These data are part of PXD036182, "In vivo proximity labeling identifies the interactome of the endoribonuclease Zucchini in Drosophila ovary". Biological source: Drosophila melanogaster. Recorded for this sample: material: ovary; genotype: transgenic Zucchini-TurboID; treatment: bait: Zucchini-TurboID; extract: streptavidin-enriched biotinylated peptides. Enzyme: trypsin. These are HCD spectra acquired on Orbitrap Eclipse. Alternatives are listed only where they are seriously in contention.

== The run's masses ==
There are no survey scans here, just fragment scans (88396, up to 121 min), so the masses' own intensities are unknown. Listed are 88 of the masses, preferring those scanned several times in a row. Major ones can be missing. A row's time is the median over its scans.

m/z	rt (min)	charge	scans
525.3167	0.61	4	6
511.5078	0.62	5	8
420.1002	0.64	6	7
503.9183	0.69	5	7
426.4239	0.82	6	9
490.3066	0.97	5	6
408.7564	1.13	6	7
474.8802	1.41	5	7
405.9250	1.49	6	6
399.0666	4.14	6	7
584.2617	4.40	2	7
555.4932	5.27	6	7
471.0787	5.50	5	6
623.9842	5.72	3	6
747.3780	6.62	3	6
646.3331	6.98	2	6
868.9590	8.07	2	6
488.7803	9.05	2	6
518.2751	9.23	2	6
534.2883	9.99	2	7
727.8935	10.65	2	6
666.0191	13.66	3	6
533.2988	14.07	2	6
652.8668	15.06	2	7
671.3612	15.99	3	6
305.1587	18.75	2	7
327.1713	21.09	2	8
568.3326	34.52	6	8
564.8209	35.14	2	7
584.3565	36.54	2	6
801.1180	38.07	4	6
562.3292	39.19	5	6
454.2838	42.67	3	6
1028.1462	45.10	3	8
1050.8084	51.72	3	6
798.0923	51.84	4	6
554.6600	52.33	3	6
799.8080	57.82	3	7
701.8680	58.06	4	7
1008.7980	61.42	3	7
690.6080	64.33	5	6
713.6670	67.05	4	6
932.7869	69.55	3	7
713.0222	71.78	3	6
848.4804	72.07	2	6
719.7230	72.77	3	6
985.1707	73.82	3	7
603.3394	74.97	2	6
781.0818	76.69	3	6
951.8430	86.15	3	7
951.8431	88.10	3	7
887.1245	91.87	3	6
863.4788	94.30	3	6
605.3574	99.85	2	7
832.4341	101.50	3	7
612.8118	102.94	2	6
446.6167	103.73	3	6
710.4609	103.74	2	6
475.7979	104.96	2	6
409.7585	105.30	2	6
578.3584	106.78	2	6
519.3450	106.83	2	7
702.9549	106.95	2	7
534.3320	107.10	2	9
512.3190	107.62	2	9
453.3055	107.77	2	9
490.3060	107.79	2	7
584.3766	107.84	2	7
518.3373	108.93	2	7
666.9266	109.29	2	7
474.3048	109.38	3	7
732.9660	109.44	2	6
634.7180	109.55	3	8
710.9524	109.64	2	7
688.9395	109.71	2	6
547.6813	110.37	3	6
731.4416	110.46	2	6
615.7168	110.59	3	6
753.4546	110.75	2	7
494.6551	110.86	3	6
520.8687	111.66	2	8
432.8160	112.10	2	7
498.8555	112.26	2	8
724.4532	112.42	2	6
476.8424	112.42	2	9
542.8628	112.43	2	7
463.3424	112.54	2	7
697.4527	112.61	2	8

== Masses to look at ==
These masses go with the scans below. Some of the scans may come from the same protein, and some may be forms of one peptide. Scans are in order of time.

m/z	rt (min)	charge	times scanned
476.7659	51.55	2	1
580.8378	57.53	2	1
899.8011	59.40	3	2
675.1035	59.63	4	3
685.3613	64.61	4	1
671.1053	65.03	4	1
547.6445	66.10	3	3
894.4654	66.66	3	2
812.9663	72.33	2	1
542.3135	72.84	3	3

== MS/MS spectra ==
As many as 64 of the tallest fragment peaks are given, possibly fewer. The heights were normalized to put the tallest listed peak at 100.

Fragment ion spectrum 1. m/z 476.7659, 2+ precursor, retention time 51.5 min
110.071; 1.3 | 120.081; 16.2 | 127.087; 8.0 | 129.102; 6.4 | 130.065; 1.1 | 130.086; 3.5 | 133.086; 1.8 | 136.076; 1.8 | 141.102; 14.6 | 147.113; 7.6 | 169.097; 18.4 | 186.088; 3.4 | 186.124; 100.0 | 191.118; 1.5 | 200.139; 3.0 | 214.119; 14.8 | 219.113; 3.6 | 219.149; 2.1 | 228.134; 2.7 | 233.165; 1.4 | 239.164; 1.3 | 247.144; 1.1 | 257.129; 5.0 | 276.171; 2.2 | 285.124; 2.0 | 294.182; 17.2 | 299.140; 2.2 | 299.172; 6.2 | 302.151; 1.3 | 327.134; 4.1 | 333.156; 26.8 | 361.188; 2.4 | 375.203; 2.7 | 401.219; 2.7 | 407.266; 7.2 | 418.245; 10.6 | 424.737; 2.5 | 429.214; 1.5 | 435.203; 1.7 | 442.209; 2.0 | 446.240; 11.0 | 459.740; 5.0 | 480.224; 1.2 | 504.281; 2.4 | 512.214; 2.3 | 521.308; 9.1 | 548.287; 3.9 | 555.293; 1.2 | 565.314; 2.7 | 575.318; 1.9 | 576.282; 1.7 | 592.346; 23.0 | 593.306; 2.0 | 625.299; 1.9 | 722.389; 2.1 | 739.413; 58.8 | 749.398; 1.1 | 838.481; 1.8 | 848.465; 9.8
Candidate sequences:
#1 NVFANLFK [near certain, 99%]
Source protein: ADP-ribosylation factor 1 (Arf1, P61209)
Explained peaks:
147.113 → y1
294.182 → y2
407.266 → y3
521.308 → y4
592.346 → y5
739.413 → y6
838.481 → y7
214.119 → b2
361.188 → b3
129.102 → y1-H2O
130.086 → y1-NH3
276.171 → y2-H2O
504.281 → y4-NH3
575.318 → y5-NH3
722.389 → y6-NH3
186.124 → a2
186.088 → int(AN)
191.118 → int(FA-CO)
200.139 → int(NL-CO)
219.113 → int(FA)
219.149 → int(VF-CO)
228.134 → int(NL)
247.144 → int(VF)
299.172 → int(ANL)
333.156 → int(FAN)
375.203 → int(NLF)
446.240 → int(FANL)
120.081 → imm F

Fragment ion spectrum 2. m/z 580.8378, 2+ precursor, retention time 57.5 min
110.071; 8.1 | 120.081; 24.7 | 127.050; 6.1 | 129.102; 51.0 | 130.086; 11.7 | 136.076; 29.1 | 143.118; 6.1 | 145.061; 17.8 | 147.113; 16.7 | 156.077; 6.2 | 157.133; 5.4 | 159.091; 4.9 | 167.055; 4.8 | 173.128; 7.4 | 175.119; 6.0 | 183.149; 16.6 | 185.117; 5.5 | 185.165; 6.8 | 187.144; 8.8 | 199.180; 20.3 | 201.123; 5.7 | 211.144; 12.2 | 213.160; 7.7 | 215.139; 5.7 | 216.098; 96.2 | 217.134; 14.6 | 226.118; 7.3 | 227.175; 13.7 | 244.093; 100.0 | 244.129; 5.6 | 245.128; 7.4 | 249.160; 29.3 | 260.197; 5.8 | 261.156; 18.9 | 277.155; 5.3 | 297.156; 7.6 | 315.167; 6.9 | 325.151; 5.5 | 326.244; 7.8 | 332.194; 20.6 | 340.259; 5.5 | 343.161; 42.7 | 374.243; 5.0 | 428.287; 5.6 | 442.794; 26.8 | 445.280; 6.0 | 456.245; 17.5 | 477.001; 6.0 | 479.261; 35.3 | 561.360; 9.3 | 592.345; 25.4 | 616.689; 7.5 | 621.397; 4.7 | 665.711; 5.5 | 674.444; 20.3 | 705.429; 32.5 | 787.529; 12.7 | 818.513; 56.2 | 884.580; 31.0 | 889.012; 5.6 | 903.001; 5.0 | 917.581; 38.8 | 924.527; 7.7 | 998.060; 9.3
Candidate sequences:
#1 [Carbamidomethyl]-DAVLLIFANK [likely, 70%]
Source protein: ADP-ribosylation factor 1 (Arf1, P61209), if the peptide is right
Explained peaks:
147.113 → y1
261.156 → y2
332.194 → y3
479.261 → y4
592.345 → y5
705.429 → y6
818.513 → y7
917.581 → y8
244.093 → b2
343.161 → b3
456.245 → b4
129.102 → y1-H2O
130.086 → y1-NH3
244.129 → y2-NH3
325.151 → b3-H2O
145.061 → a1
216.098 → a2
315.167 → a3
185.165 → int(VL-CO)
199.180 → int(LL-CO)
213.160 → int(VL)
227.175 → int(LL)
326.244 → int(VLL)
340.259 → int(LLI)
374.243 → int(LIF)
445.280 → int(LIFA)
120.081 → imm F

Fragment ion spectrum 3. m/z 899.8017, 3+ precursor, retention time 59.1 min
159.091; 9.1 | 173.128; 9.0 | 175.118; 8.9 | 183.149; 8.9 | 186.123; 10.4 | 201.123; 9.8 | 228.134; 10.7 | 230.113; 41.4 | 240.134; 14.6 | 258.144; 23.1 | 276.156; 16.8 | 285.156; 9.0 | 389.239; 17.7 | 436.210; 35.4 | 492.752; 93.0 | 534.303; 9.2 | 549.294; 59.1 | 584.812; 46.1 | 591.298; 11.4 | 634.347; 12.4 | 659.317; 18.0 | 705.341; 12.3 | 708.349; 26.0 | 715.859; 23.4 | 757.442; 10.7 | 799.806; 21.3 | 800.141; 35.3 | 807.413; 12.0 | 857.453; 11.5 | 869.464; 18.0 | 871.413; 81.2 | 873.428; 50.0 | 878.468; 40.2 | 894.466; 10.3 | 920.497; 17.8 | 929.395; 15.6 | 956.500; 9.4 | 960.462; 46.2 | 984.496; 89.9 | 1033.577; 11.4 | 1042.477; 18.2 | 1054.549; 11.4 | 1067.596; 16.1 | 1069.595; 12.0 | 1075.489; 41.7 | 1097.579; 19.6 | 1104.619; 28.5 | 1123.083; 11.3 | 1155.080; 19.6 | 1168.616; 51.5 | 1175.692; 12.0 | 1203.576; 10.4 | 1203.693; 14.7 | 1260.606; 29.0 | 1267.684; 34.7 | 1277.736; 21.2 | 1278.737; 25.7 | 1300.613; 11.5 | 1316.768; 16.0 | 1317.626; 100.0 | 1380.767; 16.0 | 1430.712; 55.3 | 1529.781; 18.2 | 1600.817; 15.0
Candidate sequences:
#1 M[Oxidation]RYVAAYLLAVLGGKDSPANSDLEK [near certain, 99%]
Source protein: Large ribosomal subunit protein P2 (RpLP2, P05389)
Explained peaks:
276.156 → y2
389.239 → y3
591.298 → y5
705.341 → y6
873.428 → y8
960.462 → y9
1075.489 → y10
1203.576 → y11
1260.606 → y12
1317.626 → y13
659.317 → y13++
1430.712 → y14
715.859 → y14++
1529.781 → y15
1600.817 → y16
857.453 → y17++
708.349 → b6
871.413 → b7
436.210 → b7++
984.496 → b8
492.752 → b8++
1097.579 → b9
549.294 → b9++
1168.616 → b10
584.812 → b10++
1267.684 → b11
634.347 → b11++
1380.767 → b12
869.464 → b16++
1155.080 → b22++
258.144 → y2-H2O
807.413 → b7-CH4SO
920.497 → b8-CH4SO
1033.577 → b9-CH4SO
1104.619 → b10-CH4SO
1203.693 → b11-CH4SO
1316.768 → b12-CH4SO
956.500 → a8
878.468 → precursor-CH4SO+++
186.123 → int(GK)
228.134 → int(LGG)

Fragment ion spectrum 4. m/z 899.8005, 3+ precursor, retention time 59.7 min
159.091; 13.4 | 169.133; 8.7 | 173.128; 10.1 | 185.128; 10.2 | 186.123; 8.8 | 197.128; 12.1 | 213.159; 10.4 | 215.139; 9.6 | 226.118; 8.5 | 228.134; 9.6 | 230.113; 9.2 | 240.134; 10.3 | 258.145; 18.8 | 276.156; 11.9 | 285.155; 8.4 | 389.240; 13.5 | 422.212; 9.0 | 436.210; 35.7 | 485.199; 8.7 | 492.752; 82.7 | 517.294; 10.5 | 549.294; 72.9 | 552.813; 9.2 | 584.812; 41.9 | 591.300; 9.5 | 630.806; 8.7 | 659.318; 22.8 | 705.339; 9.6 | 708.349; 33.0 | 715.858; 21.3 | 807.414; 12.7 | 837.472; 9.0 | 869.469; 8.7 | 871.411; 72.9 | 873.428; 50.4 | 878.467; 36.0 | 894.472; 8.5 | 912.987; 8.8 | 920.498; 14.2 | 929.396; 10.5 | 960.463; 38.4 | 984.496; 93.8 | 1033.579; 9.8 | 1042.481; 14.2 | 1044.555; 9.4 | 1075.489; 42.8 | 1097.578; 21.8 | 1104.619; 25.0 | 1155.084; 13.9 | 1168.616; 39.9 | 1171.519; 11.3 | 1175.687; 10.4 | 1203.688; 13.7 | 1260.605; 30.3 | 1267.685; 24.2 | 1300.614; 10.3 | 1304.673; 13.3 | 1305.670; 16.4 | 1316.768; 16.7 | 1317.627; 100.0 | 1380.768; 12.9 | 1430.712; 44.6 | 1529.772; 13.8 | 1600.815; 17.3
Same precursor as scan 3. Shared peaks include that scan's y10, y12, y13, y13++, y14, y14++, y15 and y16.
Candidate sequences:
#1 M[Oxidation]RYVAAYLLAVLGGKDSPANSDLEK [near certain, 99%]
Source protein: Large ribosomal subunit protein P2 (RpLP2, P05389)
Explained peaks:
276.156 → y2
389.240 → y3
591.300 → y5
705.339 → y6
873.428 → y8
960.463 → y9
1075.489 → y10
1260.605 → y12
630.806 → y12++
1317.627 → y13
659.318 → y13++
1430.712 → y14
715.858 → y14++
1529.772 → y15
1600.815 → y16
708.349 → b6
871.411 → b7
436.210 → b7++
984.496 → b8
492.752 → b8++
1097.578 → b9
549.294 → b9++
1168.616 → b10
584.812 → b10++
1267.685 → b11
1380.768 → b12
869.469 → b16++
912.987 → b17++
1155.084 → b22++
258.145 → y2-H2O
807.414 → b7-CH4SO
920.498 → b8-CH4SO
1033.579 → b9-CH4SO
1104.619 → b10-CH4SO
1203.688 → b11-CH4SO
1316.768 → b12-CH4SO
878.467 → precursor-CH4SO+++
185.128 → int(LA)
186.123 → int(GK)
213.159 → int(VL)
228.134 → int(LGG)
485.199 → int(PANSD)

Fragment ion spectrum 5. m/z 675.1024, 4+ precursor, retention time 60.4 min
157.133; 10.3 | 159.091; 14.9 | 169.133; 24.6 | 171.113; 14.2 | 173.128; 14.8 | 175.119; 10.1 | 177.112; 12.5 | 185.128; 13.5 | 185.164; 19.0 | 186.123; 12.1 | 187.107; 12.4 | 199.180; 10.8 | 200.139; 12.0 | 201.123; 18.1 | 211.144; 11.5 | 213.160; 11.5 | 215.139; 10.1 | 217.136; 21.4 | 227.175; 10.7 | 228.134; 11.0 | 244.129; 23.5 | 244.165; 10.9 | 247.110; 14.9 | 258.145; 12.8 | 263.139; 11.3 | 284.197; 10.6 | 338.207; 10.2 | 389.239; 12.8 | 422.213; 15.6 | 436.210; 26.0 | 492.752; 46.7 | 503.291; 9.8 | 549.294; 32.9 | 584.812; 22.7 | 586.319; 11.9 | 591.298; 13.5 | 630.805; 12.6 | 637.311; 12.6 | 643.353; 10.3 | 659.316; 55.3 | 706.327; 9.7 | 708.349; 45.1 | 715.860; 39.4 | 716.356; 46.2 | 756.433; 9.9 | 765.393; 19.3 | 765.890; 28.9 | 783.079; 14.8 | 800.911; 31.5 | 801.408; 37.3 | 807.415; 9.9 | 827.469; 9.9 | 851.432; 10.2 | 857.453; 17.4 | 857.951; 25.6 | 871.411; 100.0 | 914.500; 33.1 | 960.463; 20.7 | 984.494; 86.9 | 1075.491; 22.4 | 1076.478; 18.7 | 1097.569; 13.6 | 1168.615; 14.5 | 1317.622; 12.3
Same neutral mass as scan 4, at another charge. Recurring here: scan 4's y3, y5, y9, y10, y12++, y13, y13++ and y14++.
Candidate sequences:
#1 M[Oxidation]RYVAAYLLAVLGGKDSPANSDLEK [near certain, 99%]
Source protein: Large ribosomal subunit protein P2 (RpLP2, P05389)
Explained peaks:
389.239 → y3
591.298 → y5
960.463 → y9
1075.491 → y10
630.805 → y12++
1317.622 → y13
659.316 → y13++
715.860 → y14++
765.393 → y15++
800.911 → y16++
857.453 → y17++
637.311 → b5
708.349 → b6
871.411 → b7
436.210 → b7++
984.494 → b8
492.752 → b8++
1097.569 → b9
549.294 → b9++
1168.615 → b10
584.812 → b10++
258.145 → y2-H2O
807.415 → b7-CH4SO
157.133 → int(LA-CO)
171.113 → int(VA)
185.128 → int(LA)
185.164 → int(VL-CO)
186.123 → int(GK)
199.180 → int(LL-CO)
213.160 → int(VL)
227.175 → int(LL)
228.134 → int(LGG)
244.129 → int(KD)
263.139 → int(YV)
284.197 → int(LAV)
716.356 → y14++ isotope
765.890 → y15++ isotope
801.408 → y16++ isotope
857.951 → y17++ isotope

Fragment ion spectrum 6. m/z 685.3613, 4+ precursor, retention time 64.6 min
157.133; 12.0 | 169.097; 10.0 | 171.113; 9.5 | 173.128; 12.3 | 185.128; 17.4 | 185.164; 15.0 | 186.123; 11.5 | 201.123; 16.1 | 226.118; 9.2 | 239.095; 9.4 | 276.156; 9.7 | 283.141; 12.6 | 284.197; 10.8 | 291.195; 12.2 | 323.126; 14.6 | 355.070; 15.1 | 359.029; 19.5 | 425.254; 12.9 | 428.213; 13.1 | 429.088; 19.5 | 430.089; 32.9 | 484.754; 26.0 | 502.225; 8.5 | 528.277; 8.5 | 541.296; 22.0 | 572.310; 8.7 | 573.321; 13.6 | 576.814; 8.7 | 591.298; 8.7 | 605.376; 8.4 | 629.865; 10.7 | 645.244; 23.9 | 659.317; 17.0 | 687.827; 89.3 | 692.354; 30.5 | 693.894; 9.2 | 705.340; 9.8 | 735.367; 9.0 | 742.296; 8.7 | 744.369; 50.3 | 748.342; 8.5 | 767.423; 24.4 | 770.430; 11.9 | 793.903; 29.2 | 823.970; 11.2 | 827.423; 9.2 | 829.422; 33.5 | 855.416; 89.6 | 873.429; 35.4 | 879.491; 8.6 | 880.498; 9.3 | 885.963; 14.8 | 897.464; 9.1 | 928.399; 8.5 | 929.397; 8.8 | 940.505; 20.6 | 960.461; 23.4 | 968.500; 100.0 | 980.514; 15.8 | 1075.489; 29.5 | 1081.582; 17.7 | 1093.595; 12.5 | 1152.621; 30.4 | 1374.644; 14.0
Compared with scan 3, the neutral mass is about 41.03 Da heavier. Shared peaks include that scan's y2, y5, y6, y8, y9 and y10.
Candidate sequences:
#1 MRYVAAYLLAVLGGK[Carbamidomethyl]DSPANSDLEK [likely, 70%]
Source protein: Large ribosomal subunit protein P2 (RpLP2, P05389), if the peptide is right
Explained peaks:
276.156 → y2
591.298 → y5
705.340 → y6
873.429 → y8
960.461 → y9
1075.489 → y10
659.317 → y12++
1374.644 → y13
687.827 → y13++
744.369 → y14++
793.903 → y15++
829.422 → y16++
885.963 → y17++
692.354 → b6
855.416 → b7
428.213 → b7++
968.500 → b8
484.754 → b8++
1081.582 → b9
541.296 → b9++
1152.621 → b10
576.814 → b10++
735.367 → y14-H2O++
827.423 → a7
940.505 → a8
157.133 → int(LA-CO)
169.097 → int(PA)
171.113 → int(VA)
185.128 → int(LA)
283.141 → int(PAN)
284.197 → int(LAV)

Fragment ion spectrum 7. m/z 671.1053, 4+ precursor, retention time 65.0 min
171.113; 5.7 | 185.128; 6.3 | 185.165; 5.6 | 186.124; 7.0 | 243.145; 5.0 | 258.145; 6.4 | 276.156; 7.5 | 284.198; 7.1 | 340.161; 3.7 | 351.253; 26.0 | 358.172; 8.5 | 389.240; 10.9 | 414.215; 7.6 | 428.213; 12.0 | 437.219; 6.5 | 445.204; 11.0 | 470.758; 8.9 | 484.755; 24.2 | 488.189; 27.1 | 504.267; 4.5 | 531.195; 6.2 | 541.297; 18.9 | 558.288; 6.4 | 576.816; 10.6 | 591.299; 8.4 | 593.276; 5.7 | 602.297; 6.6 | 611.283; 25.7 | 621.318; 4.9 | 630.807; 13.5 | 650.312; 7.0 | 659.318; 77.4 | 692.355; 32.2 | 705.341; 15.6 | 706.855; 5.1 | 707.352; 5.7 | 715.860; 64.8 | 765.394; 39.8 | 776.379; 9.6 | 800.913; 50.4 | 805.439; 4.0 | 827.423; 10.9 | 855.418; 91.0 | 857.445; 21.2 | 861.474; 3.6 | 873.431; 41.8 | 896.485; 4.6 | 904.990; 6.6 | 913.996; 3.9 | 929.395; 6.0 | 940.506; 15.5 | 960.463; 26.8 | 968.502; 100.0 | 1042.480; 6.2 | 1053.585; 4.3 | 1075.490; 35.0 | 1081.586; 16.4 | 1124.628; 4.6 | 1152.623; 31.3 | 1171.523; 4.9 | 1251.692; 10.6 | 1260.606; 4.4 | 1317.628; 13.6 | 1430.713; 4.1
Against scan 4, the neutral mass is about 15.99 Da lighter. Recurring here: scan 4's y9, y10, y12, y12++, y13, y13++, y14 and y14++. Shifted by that mass, divided by the ion's charge: scan 4's b6 to 692.355, b7 to 855.418, b7++ to 428.213, b8 to 968.502, b8++ to 484.755.
Candidate sequences:
#1 MRYVAAYLLAVLGGKDSPANSDLEK [near certain, 99%]
Source protein: Large ribosomal subunit protein P2 (RpLP2, P05389)
Explained peaks:
276.156 → y2
389.240 → y3
504.267 → y4
591.299 → y5
705.341 → y6
776.379 → y7
873.431 → y8
437.219 → y8++
960.463 → y9
1075.490 → y10
602.297 → y11++
1260.606 → y12
630.807 → y12++
1317.628 → y13
659.318 → y13++
1430.713 → y14
715.860 → y14++
765.394 → y15++
800.913 → y16++
913.996 → y18++
621.318 → b5
692.355 → b6
855.418 → b7
428.213 → b7++
968.502 → b8
484.755 → b8++
1081.586 → b9
541.297 → b9++
1152.623 → b10
576.816 → b10++
1251.692 → b11
861.474 → b16++
904.990 → b17++
258.145 → y2-H2O
650.312 → y13-H2O++
706.855 → y14-H2O++
707.352 → y14-NH3++
896.485 → b17-NH3++
827.423 → a7
940.506 → a8
1053.585 → a9
1124.628 → a10
171.113 → int(VA)
185.128 → int(LA)
186.124 → int(GK)
243.145 → int(GGK)
284.198 → int(LAV)
358.172 → int(GGKD)

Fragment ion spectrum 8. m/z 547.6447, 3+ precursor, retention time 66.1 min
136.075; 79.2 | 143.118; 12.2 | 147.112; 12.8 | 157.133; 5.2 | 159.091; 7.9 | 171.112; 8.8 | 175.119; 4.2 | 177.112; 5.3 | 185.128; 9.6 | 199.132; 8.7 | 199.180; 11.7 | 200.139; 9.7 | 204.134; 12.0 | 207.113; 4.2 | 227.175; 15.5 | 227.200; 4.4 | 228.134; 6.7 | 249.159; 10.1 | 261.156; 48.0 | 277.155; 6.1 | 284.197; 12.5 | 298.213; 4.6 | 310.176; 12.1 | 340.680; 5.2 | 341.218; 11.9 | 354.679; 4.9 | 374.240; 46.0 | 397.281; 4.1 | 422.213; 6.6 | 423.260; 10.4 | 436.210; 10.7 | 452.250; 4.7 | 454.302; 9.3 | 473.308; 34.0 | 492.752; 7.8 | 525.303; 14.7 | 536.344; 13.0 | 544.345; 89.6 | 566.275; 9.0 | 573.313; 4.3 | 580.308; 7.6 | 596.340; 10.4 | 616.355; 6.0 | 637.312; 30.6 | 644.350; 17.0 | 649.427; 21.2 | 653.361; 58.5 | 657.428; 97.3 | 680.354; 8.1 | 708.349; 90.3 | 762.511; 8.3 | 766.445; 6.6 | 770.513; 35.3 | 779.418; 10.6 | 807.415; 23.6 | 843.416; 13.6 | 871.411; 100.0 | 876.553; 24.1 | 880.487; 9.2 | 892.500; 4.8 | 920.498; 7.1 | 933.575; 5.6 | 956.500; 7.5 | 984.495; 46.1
Compared with scan 4, this peptide measures about 1056.47 Da lighter. The peaks in common include that scan's b6, b7, b7++, b8 and b8++. Moved by the same mass: scan 4's y12 to 204.134 (y2 here), y13 to 261.156 (y3 here), y14 to 374.240 (y4 here), y15 to 473.308 (y5 here), y16 to 544.345 (y6 here).
Candidate sequences:
#1 M[Oxidation]RYVAAYLLAVLGGK [near certain, 99%]
Source protein: Large ribosomal subunit protein P2 (RpLP2, P05389)
Explained peaks:
147.112 → y1
204.134 → y2
261.156 → y3
374.240 → y4
473.308 → y5
544.345 → y6
657.428 → y7
770.513 → y8
933.575 → y9
566.275 → b4
637.312 → b5
708.349 → b6
354.679 → b6++
871.411 → b7
436.210 → b7++
984.495 → b8
492.752 → b8++
573.313 → b5-CH4SO
644.350 → b6-CH4SO
807.415 → b7-CH4SO
920.498 → b8-CH4SO
680.354 → a6
843.416 → a7
956.500 → a8
143.118 → int(VA-CO)
157.133 → int(LA-CO)
171.112 → int(VA)
185.128 → int(LA)
199.180 → int(LL-CO)
227.175 → int(LL)
228.134 → int(LGG)
249.159 → int(YL-CO)
277.155 → int(YL)
284.197 → int(LAV)
298.213 → int(LLA)
341.218 → int(AVLG)
397.281 → int(LLAV)
136.075 → imm Y

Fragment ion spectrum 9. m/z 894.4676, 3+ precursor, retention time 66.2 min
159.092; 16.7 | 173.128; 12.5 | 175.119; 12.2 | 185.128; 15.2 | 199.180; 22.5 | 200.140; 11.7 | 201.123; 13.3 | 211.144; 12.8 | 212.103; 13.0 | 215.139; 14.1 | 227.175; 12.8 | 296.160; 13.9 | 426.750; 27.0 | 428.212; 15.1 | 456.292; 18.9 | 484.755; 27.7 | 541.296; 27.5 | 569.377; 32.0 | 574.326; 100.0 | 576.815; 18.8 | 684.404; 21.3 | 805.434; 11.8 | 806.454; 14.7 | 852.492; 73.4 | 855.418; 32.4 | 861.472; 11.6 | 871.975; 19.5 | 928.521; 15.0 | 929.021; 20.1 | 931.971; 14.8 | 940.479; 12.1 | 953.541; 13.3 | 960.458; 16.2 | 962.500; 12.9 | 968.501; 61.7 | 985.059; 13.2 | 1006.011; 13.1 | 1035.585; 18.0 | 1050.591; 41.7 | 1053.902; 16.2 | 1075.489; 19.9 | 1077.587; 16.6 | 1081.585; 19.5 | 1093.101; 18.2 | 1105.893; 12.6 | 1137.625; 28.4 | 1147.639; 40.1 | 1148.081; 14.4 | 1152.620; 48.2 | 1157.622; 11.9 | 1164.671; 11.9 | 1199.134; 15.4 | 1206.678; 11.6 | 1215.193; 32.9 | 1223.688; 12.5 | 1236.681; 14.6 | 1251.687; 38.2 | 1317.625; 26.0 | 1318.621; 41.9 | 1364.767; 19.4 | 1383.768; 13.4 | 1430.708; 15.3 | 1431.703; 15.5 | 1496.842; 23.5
The same neutral mass as scan 7, in a different charge state. The peaks in common include scan 7's b10, b10++, b11, b16++, y9, y10, y13 and y14.
Candidate sequences:
#1 MRYVAAYLLAVLGGKDSPANSDLEK [very likely, 90%]
Source protein: Large ribosomal subunit protein P2 (RpLP2, P05389)
Explained peaks:
960.458 → y9
1075.489 → y10
1317.625 → y13
1430.708 → y14
855.418 → b7
428.212 → b7++
968.501 → b8
484.755 → b8++
1081.585 → b9
541.296 → b9++
1152.620 → b10
576.815 → b10++
1251.687 → b11
1364.767 → b12
861.472 → b16++
1223.688 → a11
1318.621 → y13 isotope
1431.703 → y14 isotope

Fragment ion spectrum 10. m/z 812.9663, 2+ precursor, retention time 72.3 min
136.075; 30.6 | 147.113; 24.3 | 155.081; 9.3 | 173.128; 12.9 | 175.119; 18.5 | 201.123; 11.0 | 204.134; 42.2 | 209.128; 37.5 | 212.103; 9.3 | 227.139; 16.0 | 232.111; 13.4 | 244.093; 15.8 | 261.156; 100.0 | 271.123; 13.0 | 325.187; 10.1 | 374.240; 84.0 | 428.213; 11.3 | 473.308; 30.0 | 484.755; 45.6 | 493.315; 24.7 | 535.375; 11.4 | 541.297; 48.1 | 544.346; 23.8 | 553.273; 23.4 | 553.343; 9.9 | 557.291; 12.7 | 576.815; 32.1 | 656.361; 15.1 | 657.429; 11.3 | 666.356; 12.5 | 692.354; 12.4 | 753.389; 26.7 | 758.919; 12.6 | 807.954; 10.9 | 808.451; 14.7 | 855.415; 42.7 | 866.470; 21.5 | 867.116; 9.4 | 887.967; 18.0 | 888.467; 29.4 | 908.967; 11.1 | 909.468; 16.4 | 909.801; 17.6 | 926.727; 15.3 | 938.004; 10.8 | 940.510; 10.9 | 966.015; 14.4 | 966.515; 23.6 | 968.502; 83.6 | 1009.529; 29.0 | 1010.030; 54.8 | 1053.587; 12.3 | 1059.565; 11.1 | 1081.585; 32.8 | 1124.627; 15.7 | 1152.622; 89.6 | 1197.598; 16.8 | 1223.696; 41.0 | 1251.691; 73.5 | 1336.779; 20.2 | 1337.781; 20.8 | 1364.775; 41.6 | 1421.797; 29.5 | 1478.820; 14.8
Relative to scan 8, this peptide measures about 15.99 Da lighter. Recurring here: scan 8's y1, y2, y3, y4, y5, y6 and y7. Shifted by that mass, divided by the ion's charge: scan 8's b6 to 692.354, b7 to 855.415, b7++ to 428.213, b8 to 968.502, b8++ to 484.755.
Candidate sequences:
#1 MRYVAAYLLAVLGGK [near certain, 99%]
Source protein: Large ribosomal subunit protein P2 (RpLP2, P05389)
Explained peaks:
147.113 → y1
204.134 → y2
261.156 → y3
374.240 → y4
473.308 → y5
544.346 → y6
657.429 → y7
1337.781 → y13
692.354 → b6
855.415 → b7
428.213 → b7++
968.502 → b8
484.755 → b8++
1081.585 → b9
541.297 → b9++
1152.622 → b10
576.815 → b10++
1251.691 → b11
1364.775 → b12
1421.797 → b13
1478.820 → b14
271.123 → b2-NH3
940.510 → a8
1053.587 → a9
1124.627 → a10
1223.696 → a11
1336.779 → a12
136.075 → imm Y

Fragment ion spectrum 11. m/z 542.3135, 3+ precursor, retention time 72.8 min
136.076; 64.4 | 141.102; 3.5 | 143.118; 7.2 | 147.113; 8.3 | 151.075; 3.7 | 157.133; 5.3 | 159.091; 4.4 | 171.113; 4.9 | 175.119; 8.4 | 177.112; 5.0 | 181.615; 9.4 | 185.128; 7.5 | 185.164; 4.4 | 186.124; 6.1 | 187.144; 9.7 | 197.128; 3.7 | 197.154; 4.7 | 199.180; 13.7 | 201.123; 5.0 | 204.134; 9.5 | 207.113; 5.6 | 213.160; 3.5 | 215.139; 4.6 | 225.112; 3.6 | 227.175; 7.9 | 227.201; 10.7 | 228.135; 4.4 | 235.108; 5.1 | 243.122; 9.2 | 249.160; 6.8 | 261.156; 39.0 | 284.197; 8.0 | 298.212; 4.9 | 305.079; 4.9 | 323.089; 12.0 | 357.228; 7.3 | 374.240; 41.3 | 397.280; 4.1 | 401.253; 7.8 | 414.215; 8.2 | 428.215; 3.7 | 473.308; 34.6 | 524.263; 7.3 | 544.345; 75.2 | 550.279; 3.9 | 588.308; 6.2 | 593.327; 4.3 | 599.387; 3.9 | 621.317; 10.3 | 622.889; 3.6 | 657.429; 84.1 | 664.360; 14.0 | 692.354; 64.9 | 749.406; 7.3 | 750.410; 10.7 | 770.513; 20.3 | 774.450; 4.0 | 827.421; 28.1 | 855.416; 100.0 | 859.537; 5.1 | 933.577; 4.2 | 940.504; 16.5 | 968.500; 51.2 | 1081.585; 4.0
Same neutral mass as scan 10, at another charge. Shared peaks include that scan's b9, y1, y2, y3, y4, y5, y6 and y7.
Candidate sequences:
#1 MRYVAAYLLAVLGGK [near certain, 99%]
Source protein: Large ribosomal subunit protein P2 (RpLP2, P05389)
Explained peaks:
147.113 → y1
204.134 → y2
261.156 → y3
374.240 → y4
473.308 → y5
544.345 → y6
657.429 → y7
770.513 → y8
933.577 → y9
550.279 → b4
621.317 → b5
692.354 → b6
855.416 → b7
428.215 → b7++
968.500 → b8
1081.585 → b9
186.124 → y2-H2O
593.327 → a5
664.360 → a6
827.421 → a7
940.504 → a8
143.118 → int(VA-CO)
157.133 → int(LA-CO)
171.113 → int(VA)
185.128 → int(LA)
185.164 → int(VL-CO)
199.180 → int(LL-CO)
207.113 → int(AY-CO)
213.160 → int(VL)
227.175 → int(LL)
228.135 → int(LGG)
235.108 → int(AY)
284.197 → int(LAV)
298.212 → int(LLA)
397.280 → int(LLAV)
136.076 → imm Y

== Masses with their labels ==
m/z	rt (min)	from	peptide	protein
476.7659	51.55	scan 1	NVFANLFK	Arf1
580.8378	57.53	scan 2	[Carbamidomethyl]-DAVLLIFANK (uncertain)	Arf1, if the peptide is right
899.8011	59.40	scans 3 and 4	M[Oxidation]RYVAAYLLAVLGGKDSPANSDLEK	RpLP2
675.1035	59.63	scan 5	M[Oxidation]RYVAAYLLAVLGGKDSPANSDLEK	RpLP2
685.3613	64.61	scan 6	MRYVAAYLLAVLGGK[Carbamidomethyl]DSPANSDLEK (uncertain)	RpLP2, if the peptide is right
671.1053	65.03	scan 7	MRYVAAYLLAVLGGKDSPANSDLEK	RpLP2
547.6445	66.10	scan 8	M[Oxidation]RYVAAYLLAVLGGK	RpLP2
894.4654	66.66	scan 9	MRYVAAYLLAVLGGKDSPANSDLEK	RpLP2
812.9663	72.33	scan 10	MRYVAAYLLAVLGGK	RpLP2
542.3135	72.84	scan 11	MRYVAAYLLAVLGGK	RpLP2

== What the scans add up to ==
- Scans 3, 4, 5, 7, 8, 9, 10 and 11: 2 peptides of Large ribosomal subunit protein P2 (RpLP2, P05389). These scans cover residues 1-25 of its 113 residues. Scan 6 may belong here too.